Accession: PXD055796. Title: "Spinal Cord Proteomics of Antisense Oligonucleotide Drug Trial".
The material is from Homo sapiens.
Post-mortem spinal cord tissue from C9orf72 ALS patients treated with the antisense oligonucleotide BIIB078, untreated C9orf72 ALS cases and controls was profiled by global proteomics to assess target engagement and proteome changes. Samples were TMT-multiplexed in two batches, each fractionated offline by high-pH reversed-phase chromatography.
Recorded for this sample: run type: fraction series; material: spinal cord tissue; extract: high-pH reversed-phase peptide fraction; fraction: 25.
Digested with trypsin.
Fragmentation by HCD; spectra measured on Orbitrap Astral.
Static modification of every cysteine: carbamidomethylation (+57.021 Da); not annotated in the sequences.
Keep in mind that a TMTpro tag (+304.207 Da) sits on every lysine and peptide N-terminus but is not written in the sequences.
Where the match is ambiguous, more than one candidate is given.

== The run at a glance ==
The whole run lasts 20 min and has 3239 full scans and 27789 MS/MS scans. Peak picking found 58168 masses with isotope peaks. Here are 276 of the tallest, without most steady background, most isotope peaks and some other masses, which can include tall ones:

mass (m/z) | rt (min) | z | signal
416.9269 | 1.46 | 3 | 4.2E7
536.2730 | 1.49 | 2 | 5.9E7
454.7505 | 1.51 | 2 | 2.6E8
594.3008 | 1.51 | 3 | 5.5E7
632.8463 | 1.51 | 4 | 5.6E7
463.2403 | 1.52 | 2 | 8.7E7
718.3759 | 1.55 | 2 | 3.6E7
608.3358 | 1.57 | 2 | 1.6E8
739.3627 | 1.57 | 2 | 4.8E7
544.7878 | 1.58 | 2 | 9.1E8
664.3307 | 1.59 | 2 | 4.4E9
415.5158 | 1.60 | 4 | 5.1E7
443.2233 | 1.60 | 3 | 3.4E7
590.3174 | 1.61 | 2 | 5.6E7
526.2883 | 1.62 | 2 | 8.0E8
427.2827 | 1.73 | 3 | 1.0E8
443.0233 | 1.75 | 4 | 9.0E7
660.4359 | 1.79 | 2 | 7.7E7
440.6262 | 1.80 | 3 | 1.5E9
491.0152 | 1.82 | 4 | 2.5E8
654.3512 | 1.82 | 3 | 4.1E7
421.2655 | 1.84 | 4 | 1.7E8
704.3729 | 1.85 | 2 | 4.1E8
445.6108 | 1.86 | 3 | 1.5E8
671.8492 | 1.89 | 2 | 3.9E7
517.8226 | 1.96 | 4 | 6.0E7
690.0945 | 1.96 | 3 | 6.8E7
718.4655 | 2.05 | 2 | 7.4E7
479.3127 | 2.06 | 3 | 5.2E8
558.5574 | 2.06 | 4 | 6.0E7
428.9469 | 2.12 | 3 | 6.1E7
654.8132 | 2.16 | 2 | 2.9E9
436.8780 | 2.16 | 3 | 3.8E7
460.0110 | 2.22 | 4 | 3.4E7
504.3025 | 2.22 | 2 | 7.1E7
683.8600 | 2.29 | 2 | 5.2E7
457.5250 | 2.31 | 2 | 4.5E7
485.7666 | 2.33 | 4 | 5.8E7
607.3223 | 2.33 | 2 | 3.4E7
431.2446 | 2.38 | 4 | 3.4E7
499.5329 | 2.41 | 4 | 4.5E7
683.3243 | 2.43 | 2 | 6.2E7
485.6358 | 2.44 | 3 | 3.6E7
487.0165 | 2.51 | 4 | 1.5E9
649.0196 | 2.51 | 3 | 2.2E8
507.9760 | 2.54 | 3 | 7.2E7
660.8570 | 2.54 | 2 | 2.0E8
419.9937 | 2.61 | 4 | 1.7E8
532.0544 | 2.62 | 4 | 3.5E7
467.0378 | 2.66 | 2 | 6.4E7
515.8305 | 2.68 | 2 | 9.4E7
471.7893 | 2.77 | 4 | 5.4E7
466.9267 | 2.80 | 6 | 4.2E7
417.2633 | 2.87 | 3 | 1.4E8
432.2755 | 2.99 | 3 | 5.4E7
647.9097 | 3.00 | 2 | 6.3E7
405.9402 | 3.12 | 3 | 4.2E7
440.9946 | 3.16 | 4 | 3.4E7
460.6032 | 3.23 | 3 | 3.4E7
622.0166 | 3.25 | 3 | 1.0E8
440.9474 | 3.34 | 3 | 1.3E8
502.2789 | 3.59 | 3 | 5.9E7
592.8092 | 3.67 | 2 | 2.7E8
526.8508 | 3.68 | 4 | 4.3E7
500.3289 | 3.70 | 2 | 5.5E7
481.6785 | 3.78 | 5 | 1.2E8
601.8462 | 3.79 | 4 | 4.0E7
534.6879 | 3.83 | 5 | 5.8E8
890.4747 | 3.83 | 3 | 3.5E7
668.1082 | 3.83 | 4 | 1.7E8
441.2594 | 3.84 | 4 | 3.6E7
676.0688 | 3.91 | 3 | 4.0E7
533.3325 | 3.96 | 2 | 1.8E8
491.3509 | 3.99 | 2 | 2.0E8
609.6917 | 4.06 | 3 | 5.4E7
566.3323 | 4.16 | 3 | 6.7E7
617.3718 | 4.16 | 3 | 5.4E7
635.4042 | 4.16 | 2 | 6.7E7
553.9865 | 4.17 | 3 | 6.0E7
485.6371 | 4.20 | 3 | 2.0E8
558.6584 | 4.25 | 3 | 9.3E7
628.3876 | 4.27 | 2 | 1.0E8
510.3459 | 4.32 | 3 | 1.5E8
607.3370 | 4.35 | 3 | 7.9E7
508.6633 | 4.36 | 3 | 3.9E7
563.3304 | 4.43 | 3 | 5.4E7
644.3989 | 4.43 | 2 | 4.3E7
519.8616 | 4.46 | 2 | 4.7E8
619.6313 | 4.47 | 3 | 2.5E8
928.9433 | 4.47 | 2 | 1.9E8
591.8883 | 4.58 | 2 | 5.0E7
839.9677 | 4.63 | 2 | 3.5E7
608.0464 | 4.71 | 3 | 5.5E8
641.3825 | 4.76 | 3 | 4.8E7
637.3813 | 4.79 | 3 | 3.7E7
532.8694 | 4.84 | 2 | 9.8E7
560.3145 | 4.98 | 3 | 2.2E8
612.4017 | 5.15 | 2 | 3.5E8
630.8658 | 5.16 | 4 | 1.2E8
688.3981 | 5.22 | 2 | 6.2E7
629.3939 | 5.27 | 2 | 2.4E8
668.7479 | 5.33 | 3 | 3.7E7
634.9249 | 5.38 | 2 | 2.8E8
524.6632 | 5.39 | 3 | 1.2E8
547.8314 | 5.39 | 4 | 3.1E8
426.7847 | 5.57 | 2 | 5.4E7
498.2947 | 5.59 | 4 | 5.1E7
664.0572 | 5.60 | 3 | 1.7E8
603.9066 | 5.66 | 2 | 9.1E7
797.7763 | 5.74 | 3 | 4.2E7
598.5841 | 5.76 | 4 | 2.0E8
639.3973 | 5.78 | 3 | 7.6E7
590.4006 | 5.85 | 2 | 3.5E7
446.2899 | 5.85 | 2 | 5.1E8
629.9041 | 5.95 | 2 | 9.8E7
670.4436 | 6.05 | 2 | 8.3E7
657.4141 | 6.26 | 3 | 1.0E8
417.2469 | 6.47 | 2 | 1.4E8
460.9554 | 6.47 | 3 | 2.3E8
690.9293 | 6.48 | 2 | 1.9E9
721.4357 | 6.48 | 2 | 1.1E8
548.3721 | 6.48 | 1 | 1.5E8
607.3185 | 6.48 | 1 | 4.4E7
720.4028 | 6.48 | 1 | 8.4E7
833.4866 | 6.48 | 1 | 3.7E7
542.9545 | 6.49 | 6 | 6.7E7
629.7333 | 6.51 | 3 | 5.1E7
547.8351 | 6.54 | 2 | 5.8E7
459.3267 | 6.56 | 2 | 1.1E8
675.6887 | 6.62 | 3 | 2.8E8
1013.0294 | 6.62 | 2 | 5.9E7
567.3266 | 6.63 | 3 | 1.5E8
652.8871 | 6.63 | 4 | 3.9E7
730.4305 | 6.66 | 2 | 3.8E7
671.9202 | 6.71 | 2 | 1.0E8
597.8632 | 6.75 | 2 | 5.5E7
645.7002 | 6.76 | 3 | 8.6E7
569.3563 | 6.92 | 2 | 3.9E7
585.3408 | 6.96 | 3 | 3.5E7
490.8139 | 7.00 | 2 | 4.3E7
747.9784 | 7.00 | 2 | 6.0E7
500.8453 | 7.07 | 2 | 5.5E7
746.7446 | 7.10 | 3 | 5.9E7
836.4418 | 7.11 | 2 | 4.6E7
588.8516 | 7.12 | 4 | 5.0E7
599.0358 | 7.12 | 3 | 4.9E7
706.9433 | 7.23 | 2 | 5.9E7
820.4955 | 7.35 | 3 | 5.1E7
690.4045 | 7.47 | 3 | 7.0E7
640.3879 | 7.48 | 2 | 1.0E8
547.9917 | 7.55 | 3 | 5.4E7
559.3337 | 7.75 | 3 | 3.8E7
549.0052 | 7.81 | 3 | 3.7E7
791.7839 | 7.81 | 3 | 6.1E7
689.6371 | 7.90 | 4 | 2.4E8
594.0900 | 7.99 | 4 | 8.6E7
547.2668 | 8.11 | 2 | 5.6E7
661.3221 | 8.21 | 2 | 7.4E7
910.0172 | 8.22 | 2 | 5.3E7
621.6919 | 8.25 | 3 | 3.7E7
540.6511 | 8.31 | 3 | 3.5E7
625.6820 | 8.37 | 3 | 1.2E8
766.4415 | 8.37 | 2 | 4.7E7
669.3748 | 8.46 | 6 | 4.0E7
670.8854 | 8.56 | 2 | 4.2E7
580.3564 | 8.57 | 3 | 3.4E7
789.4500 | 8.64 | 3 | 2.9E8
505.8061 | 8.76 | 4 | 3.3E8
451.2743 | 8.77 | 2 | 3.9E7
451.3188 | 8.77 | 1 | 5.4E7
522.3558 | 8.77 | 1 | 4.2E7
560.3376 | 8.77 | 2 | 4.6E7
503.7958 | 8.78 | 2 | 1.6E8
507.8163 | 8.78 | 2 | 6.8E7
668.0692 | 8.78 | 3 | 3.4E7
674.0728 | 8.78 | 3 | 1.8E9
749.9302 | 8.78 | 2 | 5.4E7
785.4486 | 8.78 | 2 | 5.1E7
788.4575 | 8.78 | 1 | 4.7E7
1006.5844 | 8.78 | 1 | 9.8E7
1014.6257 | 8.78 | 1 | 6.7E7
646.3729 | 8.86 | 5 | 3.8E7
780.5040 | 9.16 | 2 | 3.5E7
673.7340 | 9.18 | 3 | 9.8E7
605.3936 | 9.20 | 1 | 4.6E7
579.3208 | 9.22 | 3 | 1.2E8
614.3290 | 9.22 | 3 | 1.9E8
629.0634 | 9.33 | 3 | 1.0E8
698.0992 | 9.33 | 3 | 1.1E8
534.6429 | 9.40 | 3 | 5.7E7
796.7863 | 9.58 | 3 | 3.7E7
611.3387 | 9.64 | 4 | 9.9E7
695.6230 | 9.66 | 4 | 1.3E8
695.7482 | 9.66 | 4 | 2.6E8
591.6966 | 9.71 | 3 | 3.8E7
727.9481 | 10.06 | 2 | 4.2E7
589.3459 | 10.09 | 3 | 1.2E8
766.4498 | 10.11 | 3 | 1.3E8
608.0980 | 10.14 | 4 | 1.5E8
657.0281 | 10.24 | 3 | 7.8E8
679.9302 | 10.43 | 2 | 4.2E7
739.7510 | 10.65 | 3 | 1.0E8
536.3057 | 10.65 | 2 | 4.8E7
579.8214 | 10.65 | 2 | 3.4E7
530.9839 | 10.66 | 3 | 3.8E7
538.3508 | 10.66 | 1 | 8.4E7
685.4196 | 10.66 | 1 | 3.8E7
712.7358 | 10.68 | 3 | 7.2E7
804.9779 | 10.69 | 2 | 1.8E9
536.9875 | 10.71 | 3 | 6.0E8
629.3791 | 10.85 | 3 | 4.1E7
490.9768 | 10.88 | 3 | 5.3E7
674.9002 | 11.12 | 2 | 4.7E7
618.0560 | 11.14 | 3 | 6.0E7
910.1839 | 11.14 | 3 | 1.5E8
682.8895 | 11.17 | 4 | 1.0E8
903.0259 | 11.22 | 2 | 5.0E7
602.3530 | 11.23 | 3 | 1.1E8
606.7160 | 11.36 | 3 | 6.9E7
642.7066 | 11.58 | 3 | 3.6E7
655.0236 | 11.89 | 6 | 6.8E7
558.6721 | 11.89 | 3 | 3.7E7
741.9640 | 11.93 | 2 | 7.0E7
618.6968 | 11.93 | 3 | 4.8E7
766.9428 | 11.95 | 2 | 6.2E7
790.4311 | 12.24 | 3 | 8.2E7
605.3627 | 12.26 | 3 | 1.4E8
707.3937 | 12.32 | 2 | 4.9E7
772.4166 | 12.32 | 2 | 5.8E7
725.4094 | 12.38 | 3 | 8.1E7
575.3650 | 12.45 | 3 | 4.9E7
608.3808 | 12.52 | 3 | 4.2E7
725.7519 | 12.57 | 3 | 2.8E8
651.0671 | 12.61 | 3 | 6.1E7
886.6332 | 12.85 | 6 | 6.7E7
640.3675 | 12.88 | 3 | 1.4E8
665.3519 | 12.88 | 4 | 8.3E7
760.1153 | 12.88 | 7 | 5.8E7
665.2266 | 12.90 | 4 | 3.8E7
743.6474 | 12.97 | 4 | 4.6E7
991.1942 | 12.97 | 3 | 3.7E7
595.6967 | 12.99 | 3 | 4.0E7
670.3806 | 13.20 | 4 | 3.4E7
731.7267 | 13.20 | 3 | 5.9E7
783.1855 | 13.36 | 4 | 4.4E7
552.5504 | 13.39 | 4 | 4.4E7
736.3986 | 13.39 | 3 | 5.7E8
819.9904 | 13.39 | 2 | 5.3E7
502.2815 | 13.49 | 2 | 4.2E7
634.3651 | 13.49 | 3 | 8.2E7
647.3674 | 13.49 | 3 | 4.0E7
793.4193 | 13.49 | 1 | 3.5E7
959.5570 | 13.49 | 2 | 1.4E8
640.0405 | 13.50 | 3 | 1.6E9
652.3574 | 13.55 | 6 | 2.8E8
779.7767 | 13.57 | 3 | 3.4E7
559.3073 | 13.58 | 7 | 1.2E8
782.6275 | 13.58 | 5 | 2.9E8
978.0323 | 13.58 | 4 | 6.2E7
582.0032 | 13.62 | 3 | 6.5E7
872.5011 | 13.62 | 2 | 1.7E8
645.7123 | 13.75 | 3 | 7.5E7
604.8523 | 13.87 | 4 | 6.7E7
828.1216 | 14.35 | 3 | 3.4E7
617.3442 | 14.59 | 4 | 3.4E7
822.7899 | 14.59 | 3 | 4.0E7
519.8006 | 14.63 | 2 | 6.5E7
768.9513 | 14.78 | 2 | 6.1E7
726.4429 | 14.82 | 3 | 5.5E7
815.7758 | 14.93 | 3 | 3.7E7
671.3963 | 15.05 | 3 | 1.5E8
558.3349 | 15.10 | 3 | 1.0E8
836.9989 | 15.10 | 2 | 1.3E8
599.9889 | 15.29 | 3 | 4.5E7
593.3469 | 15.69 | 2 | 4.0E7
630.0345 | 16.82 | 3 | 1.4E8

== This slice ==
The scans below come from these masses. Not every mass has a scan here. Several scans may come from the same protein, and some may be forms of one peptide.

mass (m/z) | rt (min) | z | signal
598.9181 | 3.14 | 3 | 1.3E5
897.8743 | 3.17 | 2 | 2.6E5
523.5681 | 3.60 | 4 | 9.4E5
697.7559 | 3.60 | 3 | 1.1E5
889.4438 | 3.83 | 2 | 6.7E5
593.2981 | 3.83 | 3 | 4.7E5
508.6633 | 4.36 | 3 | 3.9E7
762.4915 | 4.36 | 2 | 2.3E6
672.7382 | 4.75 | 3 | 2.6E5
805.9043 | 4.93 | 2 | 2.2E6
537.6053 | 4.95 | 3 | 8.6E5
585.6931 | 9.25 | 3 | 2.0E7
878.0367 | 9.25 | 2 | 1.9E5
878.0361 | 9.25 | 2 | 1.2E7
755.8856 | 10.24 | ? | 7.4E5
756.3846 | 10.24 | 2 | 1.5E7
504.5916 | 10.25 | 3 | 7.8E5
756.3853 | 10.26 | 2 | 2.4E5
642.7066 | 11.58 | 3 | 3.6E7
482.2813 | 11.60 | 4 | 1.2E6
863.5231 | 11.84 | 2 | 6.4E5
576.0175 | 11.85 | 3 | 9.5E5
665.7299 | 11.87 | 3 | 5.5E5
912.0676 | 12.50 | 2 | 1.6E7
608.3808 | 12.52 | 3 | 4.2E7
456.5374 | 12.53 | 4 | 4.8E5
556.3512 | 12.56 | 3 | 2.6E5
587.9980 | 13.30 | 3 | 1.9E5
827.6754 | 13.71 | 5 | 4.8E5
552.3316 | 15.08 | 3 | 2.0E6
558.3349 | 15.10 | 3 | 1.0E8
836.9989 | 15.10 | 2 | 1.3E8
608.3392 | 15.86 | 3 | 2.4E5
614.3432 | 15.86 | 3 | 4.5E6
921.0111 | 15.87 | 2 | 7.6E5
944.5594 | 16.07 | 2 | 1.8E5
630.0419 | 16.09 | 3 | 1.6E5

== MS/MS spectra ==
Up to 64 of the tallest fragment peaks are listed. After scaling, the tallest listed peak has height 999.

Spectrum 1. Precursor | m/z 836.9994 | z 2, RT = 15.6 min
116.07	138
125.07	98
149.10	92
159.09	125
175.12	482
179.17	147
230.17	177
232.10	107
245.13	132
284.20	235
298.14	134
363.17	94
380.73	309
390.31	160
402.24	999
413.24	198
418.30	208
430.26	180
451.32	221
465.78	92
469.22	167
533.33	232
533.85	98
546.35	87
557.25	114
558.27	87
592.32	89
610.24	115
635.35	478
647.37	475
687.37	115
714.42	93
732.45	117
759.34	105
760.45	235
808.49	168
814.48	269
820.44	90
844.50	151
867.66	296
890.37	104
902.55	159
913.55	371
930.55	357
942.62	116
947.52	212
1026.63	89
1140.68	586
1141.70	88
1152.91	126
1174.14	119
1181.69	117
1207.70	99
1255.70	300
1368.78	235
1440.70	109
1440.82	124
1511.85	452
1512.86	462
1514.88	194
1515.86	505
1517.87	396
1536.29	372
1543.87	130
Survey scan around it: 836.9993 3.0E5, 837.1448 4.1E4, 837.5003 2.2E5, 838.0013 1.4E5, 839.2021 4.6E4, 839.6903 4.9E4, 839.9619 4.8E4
Marked peaks: y1 175.12; y3 402.24; y7 814.48; y8 913.55; y9 1026.63; y10 1140.68; y11 1255.70; b1 418.30; b2 533.33; b3 647.37; b4 760.45; b6 930.55; a1 390.31; int(LVA) 284.20; int(AILD) 413.24
Rank 1: LDNLVAILDINR, 0.99
Source protein: Transketolase (TKT, P29401)

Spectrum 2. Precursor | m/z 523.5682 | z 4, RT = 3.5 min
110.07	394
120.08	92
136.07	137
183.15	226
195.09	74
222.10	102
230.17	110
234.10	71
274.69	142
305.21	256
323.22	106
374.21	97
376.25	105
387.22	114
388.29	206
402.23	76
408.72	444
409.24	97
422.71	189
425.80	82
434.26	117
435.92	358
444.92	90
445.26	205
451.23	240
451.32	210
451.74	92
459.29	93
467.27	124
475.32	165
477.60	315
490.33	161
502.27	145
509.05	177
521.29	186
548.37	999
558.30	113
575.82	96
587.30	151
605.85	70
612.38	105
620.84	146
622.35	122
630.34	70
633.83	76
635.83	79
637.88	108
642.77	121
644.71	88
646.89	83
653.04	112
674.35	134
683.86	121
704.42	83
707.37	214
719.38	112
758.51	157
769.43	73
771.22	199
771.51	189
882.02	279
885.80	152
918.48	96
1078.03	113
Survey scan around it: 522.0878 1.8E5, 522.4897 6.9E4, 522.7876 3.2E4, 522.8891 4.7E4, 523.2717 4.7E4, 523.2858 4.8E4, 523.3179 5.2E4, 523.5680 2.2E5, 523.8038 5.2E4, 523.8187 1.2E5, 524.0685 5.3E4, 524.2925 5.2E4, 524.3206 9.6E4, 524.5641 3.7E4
Marked peaks: y1 451.32; y2 548.37; y2(2+) 274.69; y4 758.51; b1 434.26; b2 521.29; b3 707.37; b4(2+) 422.71; b5(2+) 451.23; b6(3+) 445.26; b7(3+) 477.60; imm(H) 110.07; tag ion 305.21
Rank 1: ESWHGKPLPK, 0.99
Source protein: Transketolase (TKT, P29401)

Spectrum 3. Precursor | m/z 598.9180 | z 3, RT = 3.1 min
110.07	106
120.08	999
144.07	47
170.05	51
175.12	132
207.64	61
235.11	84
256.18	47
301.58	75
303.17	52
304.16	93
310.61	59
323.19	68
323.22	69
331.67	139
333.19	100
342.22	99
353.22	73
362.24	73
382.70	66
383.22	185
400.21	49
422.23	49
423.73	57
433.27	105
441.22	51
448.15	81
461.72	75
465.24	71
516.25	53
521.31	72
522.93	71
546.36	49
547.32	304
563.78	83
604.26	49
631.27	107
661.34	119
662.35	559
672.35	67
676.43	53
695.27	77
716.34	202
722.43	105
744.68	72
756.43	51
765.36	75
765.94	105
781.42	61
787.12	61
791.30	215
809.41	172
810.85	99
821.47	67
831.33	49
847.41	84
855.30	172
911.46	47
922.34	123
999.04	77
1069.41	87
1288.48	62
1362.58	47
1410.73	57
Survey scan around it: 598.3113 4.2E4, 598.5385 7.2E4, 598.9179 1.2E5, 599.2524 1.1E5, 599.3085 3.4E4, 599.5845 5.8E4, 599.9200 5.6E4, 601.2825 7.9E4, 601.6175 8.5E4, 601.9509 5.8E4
Marked peaks: y1 175.12; y2 304.16; y5 695.27; y6 855.30; b1 362.24; b2 433.27; b3 547.32; b4 662.35; b5 809.41; y5-CH4SO 631.27; y6-CH4SO 791.30; y7-CH4SO 922.34; y8-CH4SO 1069.41; a5 781.42; imm(F) 120.08
Rank 1: GANDFMCDEM(ox)ER, 0.99
Source protein: T-complex protein 1 subunit alpha (TCP1, P17987)

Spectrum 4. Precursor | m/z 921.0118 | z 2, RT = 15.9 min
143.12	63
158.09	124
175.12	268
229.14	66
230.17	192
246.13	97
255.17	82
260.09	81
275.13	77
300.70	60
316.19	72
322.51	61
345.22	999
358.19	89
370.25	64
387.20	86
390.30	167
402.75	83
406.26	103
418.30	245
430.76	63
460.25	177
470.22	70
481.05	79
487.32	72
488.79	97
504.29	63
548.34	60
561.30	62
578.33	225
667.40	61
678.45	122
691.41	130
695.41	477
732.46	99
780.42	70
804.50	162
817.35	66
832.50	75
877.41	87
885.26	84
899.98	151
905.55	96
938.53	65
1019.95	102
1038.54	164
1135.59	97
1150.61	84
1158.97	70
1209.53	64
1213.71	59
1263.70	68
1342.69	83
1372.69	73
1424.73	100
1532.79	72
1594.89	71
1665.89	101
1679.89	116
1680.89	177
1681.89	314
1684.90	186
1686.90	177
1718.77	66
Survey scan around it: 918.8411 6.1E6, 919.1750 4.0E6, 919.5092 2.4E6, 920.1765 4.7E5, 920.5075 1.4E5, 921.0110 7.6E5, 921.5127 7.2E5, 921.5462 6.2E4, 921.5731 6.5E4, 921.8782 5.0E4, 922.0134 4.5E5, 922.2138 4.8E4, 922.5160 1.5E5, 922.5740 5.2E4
Marked peaks: y1 175.12; y3 345.22; y4 460.25; y10 1150.61; y11 1263.70; b1 418.30; b2 578.33; b3 691.41; b4 804.50; y1-NH3 158.09; a1 390.30
Rank 1: LCLISTFLEDGIR, 0.99
Source protein: Surfeit locus protein 4 (SURF4, O15260)

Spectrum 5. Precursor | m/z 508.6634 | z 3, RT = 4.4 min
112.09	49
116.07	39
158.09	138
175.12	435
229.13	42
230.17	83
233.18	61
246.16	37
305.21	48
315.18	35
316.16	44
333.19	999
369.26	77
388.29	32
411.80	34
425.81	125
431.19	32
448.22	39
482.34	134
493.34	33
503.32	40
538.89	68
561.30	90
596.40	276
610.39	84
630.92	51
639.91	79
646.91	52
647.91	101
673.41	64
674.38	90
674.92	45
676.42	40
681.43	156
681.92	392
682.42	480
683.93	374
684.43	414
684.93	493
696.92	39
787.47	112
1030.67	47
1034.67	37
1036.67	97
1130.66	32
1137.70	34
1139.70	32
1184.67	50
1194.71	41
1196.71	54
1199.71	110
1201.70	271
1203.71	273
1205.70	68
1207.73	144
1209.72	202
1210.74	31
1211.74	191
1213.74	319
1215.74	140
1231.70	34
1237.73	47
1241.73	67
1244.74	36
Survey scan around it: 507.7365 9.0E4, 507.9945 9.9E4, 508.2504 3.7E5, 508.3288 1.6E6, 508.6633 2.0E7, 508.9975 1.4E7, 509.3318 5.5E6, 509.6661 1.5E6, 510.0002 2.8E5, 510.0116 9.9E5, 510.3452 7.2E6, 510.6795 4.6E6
Marked peaks: y1 175.12; y2 246.16; y3 333.19; y4 448.22; y5 561.30; y6 674.38; y7 787.47; b1(2+) 369.26; b2(2+) 425.81; b3(2+) 482.34; b4(2+) 538.89; b5(2+) 596.40; b6(2+) 639.91; y1-NH3 158.09; y2-NH3 229.13; y3-H2O 315.18; y3-NH3 316.16; y4-NH3 431.19; b6-H2O(2+) 630.92; imm(R-NH3) 112.09; tag ion 305.21
Rank 1: KLILDSAR, 0.99
Source protein: Transketolase (TKT, P29401)

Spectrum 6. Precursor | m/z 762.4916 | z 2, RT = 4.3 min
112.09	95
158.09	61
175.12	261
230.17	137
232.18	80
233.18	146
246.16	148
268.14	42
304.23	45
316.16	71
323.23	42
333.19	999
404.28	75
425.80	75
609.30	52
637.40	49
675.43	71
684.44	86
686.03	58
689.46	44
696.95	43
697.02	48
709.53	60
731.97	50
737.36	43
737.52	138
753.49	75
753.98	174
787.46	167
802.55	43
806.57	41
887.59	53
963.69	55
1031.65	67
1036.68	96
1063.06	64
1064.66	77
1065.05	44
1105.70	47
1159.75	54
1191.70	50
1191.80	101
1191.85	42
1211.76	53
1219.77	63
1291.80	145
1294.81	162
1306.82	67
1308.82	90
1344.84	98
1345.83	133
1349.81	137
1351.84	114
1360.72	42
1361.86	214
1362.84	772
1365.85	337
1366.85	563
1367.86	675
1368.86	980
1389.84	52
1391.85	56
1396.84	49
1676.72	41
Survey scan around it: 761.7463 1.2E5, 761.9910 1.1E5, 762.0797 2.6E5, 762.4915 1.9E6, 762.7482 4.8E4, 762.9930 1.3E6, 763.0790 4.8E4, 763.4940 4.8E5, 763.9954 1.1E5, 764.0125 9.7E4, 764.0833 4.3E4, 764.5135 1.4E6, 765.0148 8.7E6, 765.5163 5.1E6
Same neutral mass as scan 5, in a different charge state and at about the same time. Shared peaks include that scan's y1, y2, y3 and y7.
Marked peaks: y1 175.12; y2 246.16; y3 333.19; y7 787.46; b1 737.52; b3 963.69; b5 1191.80; b7(2+) 675.43; y1-NH3 158.09; y3-NH3 316.16; a1 709.53; precursor-H2O(2+) 753.49; precursor-NH3(2+) 753.98; imm(R-NH3) 112.09
Rank 1: KLILDSAR, 0.95
Source protein: Transketolase (TKT, P29401)

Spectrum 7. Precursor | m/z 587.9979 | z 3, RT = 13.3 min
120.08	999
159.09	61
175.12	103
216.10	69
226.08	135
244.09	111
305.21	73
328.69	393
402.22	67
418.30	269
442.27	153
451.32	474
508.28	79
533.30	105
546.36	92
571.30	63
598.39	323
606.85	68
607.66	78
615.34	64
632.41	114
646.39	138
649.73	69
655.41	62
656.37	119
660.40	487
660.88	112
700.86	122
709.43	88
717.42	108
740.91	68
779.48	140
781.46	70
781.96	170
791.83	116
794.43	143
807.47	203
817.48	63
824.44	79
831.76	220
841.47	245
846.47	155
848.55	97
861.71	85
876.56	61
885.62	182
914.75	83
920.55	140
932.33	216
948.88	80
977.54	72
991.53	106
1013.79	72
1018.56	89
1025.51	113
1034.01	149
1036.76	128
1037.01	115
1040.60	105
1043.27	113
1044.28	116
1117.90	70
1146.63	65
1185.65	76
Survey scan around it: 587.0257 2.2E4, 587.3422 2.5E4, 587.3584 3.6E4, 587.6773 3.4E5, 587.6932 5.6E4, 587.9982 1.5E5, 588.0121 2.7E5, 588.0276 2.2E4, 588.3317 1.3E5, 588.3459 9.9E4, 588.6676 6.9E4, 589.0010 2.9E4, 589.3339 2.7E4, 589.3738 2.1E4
Marked peaks: y1 175.12; y5 533.30; y6 646.39; y7 717.42; y8 846.47; b1 442.27; b3 656.37; b3(2+) 328.69; b4(2+) 402.22; b8(2+) 615.34; b12(2+) 794.43; imm(F) 120.08; tag ion 305.21
Rank 1: HVDFLEAISSALR, 0.99
Source protein: HEAT repeat-containing protein 3 (HEATR3, Q7Z4Q2)

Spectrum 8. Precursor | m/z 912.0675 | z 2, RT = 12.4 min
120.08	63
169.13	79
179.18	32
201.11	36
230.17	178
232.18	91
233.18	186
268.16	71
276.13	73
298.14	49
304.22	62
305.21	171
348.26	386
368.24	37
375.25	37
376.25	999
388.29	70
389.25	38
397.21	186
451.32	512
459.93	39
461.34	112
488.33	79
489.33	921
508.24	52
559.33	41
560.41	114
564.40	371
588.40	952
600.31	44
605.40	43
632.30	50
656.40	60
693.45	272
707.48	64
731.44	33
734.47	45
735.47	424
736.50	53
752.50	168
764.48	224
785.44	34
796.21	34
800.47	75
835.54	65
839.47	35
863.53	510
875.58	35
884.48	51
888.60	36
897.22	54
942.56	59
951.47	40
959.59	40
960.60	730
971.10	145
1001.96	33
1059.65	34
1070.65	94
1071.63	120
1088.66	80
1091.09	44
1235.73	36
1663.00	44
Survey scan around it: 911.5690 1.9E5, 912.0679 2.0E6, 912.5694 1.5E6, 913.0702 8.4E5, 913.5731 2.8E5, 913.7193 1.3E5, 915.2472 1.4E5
Marked peaks: y1 451.32; y2 564.40; y3 693.45; y4 764.48; y6 960.60; y7 1088.66; y8 1235.73; b1 376.25; b2 489.33; b3 588.40; b4 735.47; b5 863.53; b7 1059.65; y7-H2O 1070.65; y7-NH3 1071.63; b6-H2O 942.56; a1 348.26; a2 461.34; a3 560.41; a4 707.48; a5 835.54; int(PVA) 268.16; int(FQ) 276.13; int(PVAE) 397.21; imm(F) 120.08; tag ion 305.21
Rank 1: ALVFQPVAELK, 0.99
Source protein: ATP-dependent 6-phosphofructokinase, muscle type (PFKM, P08237)

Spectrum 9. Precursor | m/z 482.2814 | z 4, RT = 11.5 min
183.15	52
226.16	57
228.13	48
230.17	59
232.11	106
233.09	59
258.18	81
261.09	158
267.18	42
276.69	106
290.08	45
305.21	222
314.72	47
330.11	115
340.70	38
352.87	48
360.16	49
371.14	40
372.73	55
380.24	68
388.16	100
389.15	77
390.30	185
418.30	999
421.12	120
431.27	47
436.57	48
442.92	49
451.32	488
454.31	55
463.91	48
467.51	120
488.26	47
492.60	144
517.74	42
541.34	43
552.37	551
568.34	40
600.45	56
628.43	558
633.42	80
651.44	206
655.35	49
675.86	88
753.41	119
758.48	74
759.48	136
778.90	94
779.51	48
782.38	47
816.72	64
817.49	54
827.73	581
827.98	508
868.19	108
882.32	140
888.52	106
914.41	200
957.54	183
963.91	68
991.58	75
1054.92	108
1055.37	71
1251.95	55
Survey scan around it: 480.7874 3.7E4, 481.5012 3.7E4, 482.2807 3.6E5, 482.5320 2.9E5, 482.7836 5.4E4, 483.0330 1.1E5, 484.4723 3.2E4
Marked peaks: y1 451.32; y1(2+) 226.16; y2 552.37; y2(2+) 276.69; y3 651.44; b1 418.30; b3 628.43; b4 759.48; b5 888.52; y3-H2O 633.42; y5-NH3(2+) 431.27; a1 390.30; int(VQ) 228.13; int(ME-CO) 233.09; int(ME) 261.09; int(EC) 290.08; int(ECV-H2O) 371.14; int(CVQ) 388.16; int(ECV) 389.15; int(MEC) 421.12; tag ion 305.21
Rank 1: LPLMECVQVTK, 0.99
Source protein: ATP-dependent 6-phosphofructokinase, muscle type (PFKM, P08237)

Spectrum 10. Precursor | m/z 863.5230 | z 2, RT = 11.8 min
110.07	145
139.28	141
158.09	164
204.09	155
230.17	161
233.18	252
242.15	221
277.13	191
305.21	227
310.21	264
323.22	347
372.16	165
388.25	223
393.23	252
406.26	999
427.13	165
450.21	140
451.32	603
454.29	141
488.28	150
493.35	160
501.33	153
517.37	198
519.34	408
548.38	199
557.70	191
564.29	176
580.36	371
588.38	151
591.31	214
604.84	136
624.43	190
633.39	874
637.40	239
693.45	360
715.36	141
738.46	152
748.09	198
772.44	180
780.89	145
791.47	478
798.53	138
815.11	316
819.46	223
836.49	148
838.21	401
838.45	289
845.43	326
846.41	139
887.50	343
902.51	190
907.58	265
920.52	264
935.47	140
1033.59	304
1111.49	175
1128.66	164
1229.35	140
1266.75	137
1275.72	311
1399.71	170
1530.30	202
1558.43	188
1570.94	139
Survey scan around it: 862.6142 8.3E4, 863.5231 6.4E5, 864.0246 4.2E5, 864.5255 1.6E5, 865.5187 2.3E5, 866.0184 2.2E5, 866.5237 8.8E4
Marked peaks: y1 451.32; y2 580.36; y3 693.45; y5 907.58; y5(2+) 454.29; b1 406.26; b2 519.34; b3 633.39; b4 819.46; b5 920.52; b6 1033.59; b8 1275.72; b2-H2O 501.33; b5-H2O 902.51; b7-H2O 1128.66; a4 791.47; tag ion 305.21
Rank 1: TINWTLLEK, 0.99
Source protein: Protein kinase C delta type (PRKCD, Q05655)

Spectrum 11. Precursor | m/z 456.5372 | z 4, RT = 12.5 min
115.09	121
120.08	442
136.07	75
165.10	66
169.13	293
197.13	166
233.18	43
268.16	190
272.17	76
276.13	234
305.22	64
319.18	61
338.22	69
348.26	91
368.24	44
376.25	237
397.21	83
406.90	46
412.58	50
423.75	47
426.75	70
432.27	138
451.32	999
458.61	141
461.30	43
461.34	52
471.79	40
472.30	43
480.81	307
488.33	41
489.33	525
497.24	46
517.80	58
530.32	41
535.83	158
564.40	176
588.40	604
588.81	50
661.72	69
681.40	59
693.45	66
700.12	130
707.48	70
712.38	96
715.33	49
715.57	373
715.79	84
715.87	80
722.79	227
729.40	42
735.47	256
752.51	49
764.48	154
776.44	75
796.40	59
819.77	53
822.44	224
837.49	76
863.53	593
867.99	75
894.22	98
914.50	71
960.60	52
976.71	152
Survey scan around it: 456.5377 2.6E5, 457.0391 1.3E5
The same neutral mass as scan 8, at another charge and at about the same time. Recurring here: that scan's b2, b3, b4, b5, y1, y2, y3 and y4.
Marked peaks: y1 451.32; y2 564.40; y3 693.45; y4 764.48; y6(2+) 480.81; b1 376.25; b2 489.33; b3 588.40; b4 735.47; b5 863.53; y3-H2O(2+) 338.22; y6-H2O(2+) 471.79; y7-H2O(2+) 535.83; a2 461.34; int(PV-CO) 169.13; int(PV) 197.13; int(PVA) 268.16; int(FQ) 276.13; int(PVAE) 397.21; imm(F) 120.08
Rank 1: ALVFQPVAELK, 0.99
Source protein: ATP-dependent 6-phosphofructokinase, muscle type (PFKM, P08237)

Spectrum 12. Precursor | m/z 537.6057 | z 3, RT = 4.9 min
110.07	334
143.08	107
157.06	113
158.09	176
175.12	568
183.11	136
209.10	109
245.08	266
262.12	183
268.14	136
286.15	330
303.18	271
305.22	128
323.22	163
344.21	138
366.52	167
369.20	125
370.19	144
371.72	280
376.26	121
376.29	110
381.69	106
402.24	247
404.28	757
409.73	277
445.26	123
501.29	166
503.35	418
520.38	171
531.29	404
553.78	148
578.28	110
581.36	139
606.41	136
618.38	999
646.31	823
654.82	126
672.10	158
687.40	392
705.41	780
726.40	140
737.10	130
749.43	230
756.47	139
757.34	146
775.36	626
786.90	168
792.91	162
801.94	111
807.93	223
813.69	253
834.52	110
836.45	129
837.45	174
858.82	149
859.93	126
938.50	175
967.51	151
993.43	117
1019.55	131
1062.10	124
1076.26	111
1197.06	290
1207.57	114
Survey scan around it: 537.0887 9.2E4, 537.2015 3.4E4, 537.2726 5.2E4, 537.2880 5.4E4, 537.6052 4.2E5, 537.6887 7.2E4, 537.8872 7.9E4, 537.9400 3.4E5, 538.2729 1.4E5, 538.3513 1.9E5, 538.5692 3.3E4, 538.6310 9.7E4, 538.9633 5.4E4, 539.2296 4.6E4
Marked peaks: y1 175.12; y2 303.18; y3 402.24; y4 531.29; y5 646.31; y6 775.36; y8 993.43; b1 404.28; b2 503.35; b3 618.38; b4 705.41; b5 836.45; y1-NH3 158.09; y2-NH3 286.15; y6-H2O 757.34; b4-H2O 687.40; a1 376.29; int(ED) 245.08; tag ion 305.22
Rank 1: VVDSMEDEVQR, 0.99
Source protein: Phenylalanine--tRNA ligase alpha subunit (FARSA, Q9Y285)

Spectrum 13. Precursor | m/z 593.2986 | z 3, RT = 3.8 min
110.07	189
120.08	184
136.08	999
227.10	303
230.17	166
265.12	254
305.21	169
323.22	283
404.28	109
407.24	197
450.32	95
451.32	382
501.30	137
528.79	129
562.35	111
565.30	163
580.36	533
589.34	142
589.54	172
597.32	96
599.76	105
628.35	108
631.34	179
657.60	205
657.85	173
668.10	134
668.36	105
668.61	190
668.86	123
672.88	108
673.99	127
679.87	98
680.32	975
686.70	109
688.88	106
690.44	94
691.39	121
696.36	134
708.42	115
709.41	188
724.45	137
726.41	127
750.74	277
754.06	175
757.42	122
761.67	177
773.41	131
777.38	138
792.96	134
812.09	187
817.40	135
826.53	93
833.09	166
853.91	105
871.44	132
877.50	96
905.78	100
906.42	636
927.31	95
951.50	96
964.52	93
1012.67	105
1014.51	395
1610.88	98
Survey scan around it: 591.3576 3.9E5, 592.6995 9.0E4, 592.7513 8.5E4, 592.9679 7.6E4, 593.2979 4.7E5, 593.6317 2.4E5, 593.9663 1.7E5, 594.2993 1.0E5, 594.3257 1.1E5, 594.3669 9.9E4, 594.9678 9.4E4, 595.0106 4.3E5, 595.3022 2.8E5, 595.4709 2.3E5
Marked peaks: y1 451.32; y2 580.36; y3 709.41; b2 565.30; b3 680.32; b4 777.38; b5 906.42; y2-H2O 562.35; y3-H2O 691.39; imm(Y) 136.08; tag ion 305.21
Rank 1: EMDPEYEEK, 0.99
Source protein: SWI/SNF-related matrix-associated actin-dependent regulator of chromatin subfamily A member 1 (SMARCA1, P28370)

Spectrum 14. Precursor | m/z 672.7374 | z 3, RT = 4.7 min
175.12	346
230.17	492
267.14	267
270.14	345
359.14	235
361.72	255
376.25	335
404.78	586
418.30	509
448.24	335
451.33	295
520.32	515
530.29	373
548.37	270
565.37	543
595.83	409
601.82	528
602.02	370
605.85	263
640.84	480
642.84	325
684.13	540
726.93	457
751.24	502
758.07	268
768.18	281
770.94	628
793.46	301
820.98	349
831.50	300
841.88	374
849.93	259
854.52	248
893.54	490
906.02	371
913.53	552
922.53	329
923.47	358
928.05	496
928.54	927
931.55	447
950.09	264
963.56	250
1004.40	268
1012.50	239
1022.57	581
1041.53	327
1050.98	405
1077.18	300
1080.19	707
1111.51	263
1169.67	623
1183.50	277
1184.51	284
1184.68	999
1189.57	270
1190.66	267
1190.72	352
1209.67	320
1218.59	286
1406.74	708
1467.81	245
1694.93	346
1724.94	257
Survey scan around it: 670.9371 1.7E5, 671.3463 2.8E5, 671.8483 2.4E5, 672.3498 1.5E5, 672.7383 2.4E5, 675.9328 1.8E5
Marked peaks: y1 451.33; y2 565.37; y5 893.54; y6 1022.57; y8(2+) 820.98; b1 376.25; b2(2+) 404.78; b5(2+) 605.85; y7-H2O 1190.66; y7-H2O(2+) 595.83
Rank 1: AKWESLQNK, 0.75; or something unlisted, 0.25
Source protein: Endoribonuclease Dicer (DICER1, Q9UPY3), if the peptide is right

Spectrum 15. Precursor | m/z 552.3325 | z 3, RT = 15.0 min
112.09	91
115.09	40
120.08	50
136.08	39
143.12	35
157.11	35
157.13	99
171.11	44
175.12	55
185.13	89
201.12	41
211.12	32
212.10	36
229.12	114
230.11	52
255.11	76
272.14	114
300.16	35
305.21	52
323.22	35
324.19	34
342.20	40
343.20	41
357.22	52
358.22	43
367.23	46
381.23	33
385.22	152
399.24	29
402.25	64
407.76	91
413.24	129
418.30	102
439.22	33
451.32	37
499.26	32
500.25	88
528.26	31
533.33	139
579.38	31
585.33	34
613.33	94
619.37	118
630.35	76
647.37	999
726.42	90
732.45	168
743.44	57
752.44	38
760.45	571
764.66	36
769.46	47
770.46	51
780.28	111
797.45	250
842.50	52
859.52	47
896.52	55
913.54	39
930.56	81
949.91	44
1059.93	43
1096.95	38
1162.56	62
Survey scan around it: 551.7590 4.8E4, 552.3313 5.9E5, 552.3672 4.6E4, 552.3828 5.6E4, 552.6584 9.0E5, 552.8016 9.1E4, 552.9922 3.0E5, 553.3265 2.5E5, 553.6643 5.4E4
Marked peaks: none made
Rank 1: no reliable match

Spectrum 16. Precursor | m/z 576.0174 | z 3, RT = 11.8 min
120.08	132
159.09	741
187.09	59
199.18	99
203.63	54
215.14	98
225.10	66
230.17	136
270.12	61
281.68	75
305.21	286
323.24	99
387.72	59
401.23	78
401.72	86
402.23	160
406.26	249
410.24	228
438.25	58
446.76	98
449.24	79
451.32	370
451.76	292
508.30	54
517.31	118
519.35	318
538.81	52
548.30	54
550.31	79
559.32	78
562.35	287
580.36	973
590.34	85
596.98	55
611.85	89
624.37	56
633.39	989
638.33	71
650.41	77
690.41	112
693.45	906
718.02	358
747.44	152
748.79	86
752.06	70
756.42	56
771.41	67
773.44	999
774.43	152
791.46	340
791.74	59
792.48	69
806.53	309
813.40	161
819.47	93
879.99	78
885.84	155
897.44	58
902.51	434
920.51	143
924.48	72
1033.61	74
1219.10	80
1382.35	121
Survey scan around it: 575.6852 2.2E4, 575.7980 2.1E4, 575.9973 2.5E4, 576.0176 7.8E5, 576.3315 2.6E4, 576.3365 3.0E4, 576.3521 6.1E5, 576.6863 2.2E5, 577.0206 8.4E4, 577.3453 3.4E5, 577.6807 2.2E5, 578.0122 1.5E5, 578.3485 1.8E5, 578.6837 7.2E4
Same neutral mass as scan 10, in a different charge state and at about the same time. Shared peaks include scan 10's b1, b2, b3, b4, b5, y1, y2 and y3.
Marked peaks: y1 451.32; y2 580.36; y3 693.45; y4 806.53; b1 406.26; b2 519.35; b3 633.39; b4 819.47; b5 920.51; y2-H2O 562.35; y2-H2O(2+) 281.68; y6-NH3(2+) 538.81; b5-H2O 902.51; int(TL) 215.14; imm(W) 159.09; tag ion 305.21
Rank 1: TINWTLLEK, 0.99
Source protein: Protein kinase C delta type (PRKCD, Q05655)

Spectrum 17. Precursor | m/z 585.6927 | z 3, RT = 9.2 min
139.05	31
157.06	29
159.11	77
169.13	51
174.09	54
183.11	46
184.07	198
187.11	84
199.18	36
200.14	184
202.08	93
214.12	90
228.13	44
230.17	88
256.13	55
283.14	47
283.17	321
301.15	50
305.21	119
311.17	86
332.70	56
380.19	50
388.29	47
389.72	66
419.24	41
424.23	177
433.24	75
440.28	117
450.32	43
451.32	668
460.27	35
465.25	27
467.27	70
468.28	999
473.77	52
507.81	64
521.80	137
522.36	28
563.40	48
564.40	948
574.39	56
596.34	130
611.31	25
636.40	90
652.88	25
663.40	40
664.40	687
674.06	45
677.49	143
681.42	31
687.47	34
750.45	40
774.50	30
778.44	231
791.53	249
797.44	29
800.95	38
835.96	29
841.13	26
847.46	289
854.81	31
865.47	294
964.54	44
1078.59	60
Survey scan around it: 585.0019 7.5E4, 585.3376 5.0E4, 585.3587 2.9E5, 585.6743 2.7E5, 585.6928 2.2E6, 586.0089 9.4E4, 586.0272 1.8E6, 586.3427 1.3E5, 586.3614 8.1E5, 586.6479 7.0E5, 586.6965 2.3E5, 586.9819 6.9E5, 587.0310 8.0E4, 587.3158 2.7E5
Marked peaks: y1 451.32; y2 564.40; y3 677.49; y4 791.53; b1 468.28; b3 664.40; b4 778.44; b5 865.47; b6 964.54; b7 1078.59; y4-NH3 774.50; b5-H2O 847.46; a1 440.28; a3 636.40; a4 750.45; int(SV-CO) 159.11; int(NS-CO) 174.09; int(NS-H2O) 184.07; int(SV) 187.11; int(NI-CO) 200.14; int(NS) 202.08; int(VN) 214.12; int(NI) 228.13; int(VNS-H2O) 283.14; int(VNS) 301.15; int(PVN) 311.17; int(PVNSVN) 611.31; tag ion 305.21
Rank 1: YPVNSVNILK, 0.99
Source protein: T-complex protein 1 subunit alpha (TCP1, P17987)

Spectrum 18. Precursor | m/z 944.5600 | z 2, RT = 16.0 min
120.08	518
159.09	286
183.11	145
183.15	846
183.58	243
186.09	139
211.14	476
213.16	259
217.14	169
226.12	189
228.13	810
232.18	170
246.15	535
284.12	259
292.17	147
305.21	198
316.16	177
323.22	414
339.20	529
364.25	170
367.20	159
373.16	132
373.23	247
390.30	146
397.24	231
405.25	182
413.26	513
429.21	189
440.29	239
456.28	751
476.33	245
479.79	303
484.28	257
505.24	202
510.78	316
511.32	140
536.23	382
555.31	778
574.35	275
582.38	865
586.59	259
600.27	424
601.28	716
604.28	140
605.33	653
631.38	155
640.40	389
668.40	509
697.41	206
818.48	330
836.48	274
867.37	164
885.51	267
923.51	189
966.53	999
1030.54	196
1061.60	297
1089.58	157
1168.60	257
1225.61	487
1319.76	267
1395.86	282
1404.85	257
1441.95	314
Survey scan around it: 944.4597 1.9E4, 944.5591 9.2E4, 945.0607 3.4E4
Marked peaks: y2 246.15; y4 456.28; b2 555.31; b3 668.40; b5 836.48; b6 923.51; b10 1319.76; y2-H2O 228.13; b5-H2O 818.48; b8-H2O 1089.58; a1 440.29; a3 640.40; int(PIQ) 339.20; int(PSVI) 397.24; tag ion 305.21
Rank 1: YSLPASPSVILPIQV, 0.99
Source protein: RAD50-interacting protein 1 (RINT1, Q6NUQ1)

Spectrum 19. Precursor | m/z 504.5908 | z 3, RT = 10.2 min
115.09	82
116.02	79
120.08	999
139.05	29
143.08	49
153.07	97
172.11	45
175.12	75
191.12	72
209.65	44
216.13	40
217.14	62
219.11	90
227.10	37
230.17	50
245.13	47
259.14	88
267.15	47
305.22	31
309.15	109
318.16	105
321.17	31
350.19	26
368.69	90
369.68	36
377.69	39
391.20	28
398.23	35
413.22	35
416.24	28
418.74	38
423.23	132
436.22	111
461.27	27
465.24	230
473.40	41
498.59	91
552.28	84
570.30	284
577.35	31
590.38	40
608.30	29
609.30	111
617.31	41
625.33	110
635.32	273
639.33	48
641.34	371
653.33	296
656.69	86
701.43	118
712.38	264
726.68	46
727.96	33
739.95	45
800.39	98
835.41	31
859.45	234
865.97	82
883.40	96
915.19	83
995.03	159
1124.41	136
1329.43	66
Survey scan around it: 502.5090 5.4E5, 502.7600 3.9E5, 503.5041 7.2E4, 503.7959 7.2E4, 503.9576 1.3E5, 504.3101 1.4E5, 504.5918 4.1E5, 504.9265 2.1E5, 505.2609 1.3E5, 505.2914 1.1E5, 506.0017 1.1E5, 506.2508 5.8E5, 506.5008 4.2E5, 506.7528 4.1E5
Marked peaks: y1 175.12; y3 423.23; y4 570.30; y5 641.34; y5(2+) 321.17; y6 712.38; y7 859.45; b1 465.24; b2 552.28; b3 653.33; b4 800.39; y2-NH3 259.14; b3-H2O 635.32; a3 625.33; precursor-H2O(3+) 498.59; int(AA-CO) 115.09; int(AA) 143.08; int(FA-CO) 191.12; int(FA) 219.11; int(TFAA) 391.20; imm(F) 120.08; tag ion 305.22
Rank 1: CSTFAAFFTR, 0.99
Source protein: Transketolase (TKT, P29401)

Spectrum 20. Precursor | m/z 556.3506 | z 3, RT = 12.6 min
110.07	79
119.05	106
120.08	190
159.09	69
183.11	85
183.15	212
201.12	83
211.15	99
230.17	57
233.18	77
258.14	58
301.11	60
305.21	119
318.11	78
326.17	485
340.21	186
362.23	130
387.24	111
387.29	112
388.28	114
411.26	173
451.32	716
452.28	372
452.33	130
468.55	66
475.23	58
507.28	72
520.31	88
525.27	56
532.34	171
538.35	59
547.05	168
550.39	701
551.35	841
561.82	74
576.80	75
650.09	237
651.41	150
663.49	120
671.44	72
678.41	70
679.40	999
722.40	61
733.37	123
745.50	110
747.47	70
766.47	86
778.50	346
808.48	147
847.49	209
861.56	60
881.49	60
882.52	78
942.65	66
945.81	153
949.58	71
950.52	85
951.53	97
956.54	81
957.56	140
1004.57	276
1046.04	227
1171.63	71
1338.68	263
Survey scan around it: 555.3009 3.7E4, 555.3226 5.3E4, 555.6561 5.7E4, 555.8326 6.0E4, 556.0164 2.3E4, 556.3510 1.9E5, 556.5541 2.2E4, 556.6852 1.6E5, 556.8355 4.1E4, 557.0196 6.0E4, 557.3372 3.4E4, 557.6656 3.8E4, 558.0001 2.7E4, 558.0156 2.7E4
Marked peaks: y1 451.32; y2 550.39; y3 663.49; y4 778.50; b1 452.28; b2 551.35; b3 679.40; b6 1004.57; a3 651.41; int(PLD) 326.17; imm(F) 120.08; tag ion 305.21
Rank 1: FVQPLDLVK, 0.99
Source protein: Mitochondrial 2-oxoglutarate/malate carrier protein (SLC25A11, Q02978)

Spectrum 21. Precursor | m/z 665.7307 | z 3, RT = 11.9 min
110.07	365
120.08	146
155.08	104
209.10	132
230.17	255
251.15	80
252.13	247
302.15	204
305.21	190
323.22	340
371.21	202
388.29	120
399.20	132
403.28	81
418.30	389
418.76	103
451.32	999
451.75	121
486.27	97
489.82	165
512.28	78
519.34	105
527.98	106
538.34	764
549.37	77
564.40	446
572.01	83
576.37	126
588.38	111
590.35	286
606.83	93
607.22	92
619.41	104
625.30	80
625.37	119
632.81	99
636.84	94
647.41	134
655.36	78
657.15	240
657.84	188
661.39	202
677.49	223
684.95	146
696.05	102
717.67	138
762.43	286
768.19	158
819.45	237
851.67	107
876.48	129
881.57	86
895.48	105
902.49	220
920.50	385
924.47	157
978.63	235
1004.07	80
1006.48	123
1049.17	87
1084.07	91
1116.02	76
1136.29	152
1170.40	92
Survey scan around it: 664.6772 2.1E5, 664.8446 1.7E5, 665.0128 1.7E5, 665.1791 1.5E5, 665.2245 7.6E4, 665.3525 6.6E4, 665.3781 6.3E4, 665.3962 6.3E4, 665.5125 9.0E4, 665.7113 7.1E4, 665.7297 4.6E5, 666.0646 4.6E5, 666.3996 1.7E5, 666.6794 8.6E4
Marked peaks: y1 451.32; y2 564.40; y3 677.49; y5 881.57; y6 978.63; y6(2+) 489.82; y7(2+) 538.34; b1 418.30; b2 519.34; b3 576.37; b4 647.41; b5 762.43; b6 819.45; b7 920.50; b7-H2O 902.49; a4 619.41; int(PG) 155.08; int(PPG) 252.13; int(PGF) 302.15; int(PPGF) 399.20; int(PPGFL) 512.28; int(PPGFLL) 625.37; imm(F) 120.08; tag ion 305.21
Rank 1: LTGADGTPPGFLLK, 0.99
Source protein: Mitochondrial 2-oxoglutarate/malate carrier protein (SLC25A11, Q02978)

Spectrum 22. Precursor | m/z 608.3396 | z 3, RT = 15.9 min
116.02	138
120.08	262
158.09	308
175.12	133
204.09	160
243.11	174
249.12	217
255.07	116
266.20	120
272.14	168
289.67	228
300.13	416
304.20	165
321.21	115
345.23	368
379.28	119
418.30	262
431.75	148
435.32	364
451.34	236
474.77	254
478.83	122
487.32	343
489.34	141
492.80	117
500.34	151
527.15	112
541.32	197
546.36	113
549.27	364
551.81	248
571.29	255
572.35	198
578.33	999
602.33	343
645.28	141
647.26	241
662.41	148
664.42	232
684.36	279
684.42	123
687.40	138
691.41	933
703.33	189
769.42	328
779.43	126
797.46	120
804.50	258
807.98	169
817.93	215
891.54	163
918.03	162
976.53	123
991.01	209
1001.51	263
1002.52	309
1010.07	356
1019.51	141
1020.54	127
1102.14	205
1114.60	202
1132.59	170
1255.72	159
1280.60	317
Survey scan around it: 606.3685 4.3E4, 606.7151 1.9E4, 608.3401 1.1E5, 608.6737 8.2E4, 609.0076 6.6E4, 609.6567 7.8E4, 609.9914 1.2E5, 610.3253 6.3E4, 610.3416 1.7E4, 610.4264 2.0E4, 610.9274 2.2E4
Compared with scan 4, this peptide measures about 18.01 Da lighter. The peaks in common include scan 4's b1, b2, b3, b4, y1 and y3. Shifted by that mass: that scan's y10 to 1132.59.
Marked peaks: y1 175.12; y3 345.23; y5 571.29; y6 684.36; y9 1019.51; y10 1132.59; b1 418.30; b2 578.33; b3 691.41; b4 804.50; b5 891.54; y1-NH3 158.09; y9-H2O 1001.51; y10-H2O 1114.60; precursor-H2O(3+) 602.33; imm(F) 120.08; y9-H2O iso1 1002.52
Rank 1: LCLISTFLED(-h2o)GIR, 0.55; or LCLISTFLE(-h2o)DGIR, 0.35
Same sequence; the site is what is uncertain.
Source protein: Surfeit locus protein 4 (SURF4, O15260)

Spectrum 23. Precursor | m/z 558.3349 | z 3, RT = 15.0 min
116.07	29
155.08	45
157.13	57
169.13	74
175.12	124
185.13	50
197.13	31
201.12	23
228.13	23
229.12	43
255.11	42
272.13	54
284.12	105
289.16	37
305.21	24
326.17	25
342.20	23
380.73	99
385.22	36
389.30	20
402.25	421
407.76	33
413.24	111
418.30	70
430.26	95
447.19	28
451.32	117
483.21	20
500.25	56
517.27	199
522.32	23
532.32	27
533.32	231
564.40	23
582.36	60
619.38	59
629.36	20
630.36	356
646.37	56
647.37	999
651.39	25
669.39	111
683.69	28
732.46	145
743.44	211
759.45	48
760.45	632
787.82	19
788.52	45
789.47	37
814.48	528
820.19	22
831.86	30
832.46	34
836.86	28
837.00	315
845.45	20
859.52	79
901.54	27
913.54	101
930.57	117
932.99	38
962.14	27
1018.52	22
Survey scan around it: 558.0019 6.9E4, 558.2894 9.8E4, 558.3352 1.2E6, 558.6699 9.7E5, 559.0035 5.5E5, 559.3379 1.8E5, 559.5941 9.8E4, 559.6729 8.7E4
The same neutral mass as scan 1, in a different charge state. Shared peaks include scan 1's b2, b3, b4, b6, y1, y3, y7 and y8.
Marked peaks: y1 175.12; y2 289.16; y3 402.25; y4 517.27; y5 630.36; y6 743.44; y7 814.48; y8 913.54; b1 418.30; b2 533.32; b3 647.37; b4 760.45; b5 859.52; b6 930.57; y2-NH3 272.13; y3-NH3 385.22; y4-NH3 500.25; b3-H2O 629.36; a3 619.38; a4 732.46; precursor(2+) 837.00; int(AI-CO) 157.13; int(AI) 185.13; int(LD-CO) 201.12; int(NL) 228.13; int(LD) 229.12; int(ILD) 342.20; int(AILD) 413.24; tag ion 305.21
Rank 1: LDNLVAILDINR, 0.99
Source protein: Transketolase (TKT, P29401)

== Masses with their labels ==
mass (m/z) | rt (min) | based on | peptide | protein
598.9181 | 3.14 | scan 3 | GANDFMCDEM(ox)ER | TCP1
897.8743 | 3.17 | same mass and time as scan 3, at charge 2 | GANDFMCDEM(ox)ER | TCP1
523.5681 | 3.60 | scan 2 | ESWHGKPLPK | TKT
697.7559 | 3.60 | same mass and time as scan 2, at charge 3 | ESWHGKPLPK | TKT
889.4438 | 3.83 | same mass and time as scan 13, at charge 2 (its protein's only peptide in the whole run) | EMDPEYEEK | SMARCA1 (rests on one peptide)
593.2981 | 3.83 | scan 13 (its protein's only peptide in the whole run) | EMDPEYEEK | SMARCA1 (rests on one peptide)
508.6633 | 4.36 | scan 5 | KLILDSAR | TKT
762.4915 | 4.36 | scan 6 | KLILDSAR | TKT
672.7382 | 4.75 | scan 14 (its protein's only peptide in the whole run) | AKWESLQNK (uncertain) | DICER1, if the peptide is right (rests on one peptide)
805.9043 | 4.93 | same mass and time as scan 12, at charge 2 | VVDSMEDEVQR | FARSA
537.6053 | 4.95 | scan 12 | VVDSMEDEVQR | FARSA
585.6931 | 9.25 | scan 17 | YPVNSVNILK | TCP1
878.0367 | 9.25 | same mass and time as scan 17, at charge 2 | YPVNSVNILK | TCP1
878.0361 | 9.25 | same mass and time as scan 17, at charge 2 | YPVNSVNILK | TCP1
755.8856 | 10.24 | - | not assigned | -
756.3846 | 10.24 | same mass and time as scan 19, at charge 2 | CSTFAAFFTR | TKT
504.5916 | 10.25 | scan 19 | CSTFAAFFTR | TKT
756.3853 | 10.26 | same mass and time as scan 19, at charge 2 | CSTFAAFFTR | TKT
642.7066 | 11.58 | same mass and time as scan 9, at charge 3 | LPLMECVQVTK | PFKM
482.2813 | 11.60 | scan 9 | LPLMECVQVTK | PFKM
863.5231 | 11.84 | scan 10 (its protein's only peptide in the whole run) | TINWTLLEK | PRKCD (rests on one peptide)
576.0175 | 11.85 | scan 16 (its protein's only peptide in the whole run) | TINWTLLEK | PRKCD (rests on one peptide)
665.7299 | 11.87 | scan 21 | LTGADGTPPGFLLK | SLC25A11
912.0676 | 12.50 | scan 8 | ALVFQPVAELK | PFKM
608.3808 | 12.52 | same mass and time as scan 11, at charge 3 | ALVFQPVAELK | PFKM
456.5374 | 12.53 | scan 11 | ALVFQPVAELK | PFKM
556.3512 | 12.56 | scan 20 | FVQPLDLVK | SLC25A11
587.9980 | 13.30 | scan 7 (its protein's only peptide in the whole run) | HVDFLEAISSALR | HEATR3 (rests on one peptide)
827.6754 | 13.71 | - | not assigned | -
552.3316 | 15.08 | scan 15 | not assigned | -
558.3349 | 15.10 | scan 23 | LDNLVAILDINR | TKT
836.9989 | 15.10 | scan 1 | LDNLVAILDINR | TKT
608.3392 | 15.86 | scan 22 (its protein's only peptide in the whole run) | LCLISTFLED(-h2o)GIR (site uncertain) | SURF4 (rests on one peptide)
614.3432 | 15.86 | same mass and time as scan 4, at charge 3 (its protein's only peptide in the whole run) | LCLISTFLEDGIR | SURF4 (rests on one peptide)
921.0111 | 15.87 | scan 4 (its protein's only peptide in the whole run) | LCLISTFLEDGIR | SURF4 (rests on one peptide)
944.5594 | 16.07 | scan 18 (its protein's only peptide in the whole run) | YSLPASPSVILPIQV | RINT1 (rests on one peptide)
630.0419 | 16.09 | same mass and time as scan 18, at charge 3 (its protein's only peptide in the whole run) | YSLPASPSVILPIQV | RINT1 (rests on one peptide)

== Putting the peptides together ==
- Scans 1, 2, 5, 6, 19 and 23: 4 peptides of Transketolase (TKT, P29401). These scans cover residues 175-186, 255-264, 386-395 and 543-550 of its 623 residues.
- Scans 3 and 17: 2 peptides of T-complex protein 1 subunit alpha (TCP1, P17987). These scans cover residues 190-199 and 379-390 of its 556 residues.
- Scans 8, 9 and 11: 2 peptides of ATP-dependent 6-phosphofructokinase, muscle type (PFKM, P08237). These scans cover residues 346-356 and 717-727 of its 780 residues.
- Scans 20 and 21: 2 peptides of Mitochondrial 2-oxoglutarate/malate carrier protein (SLC25A11, Q02978). These scans cover residues 38-46 and 109-122 of its 314 residues.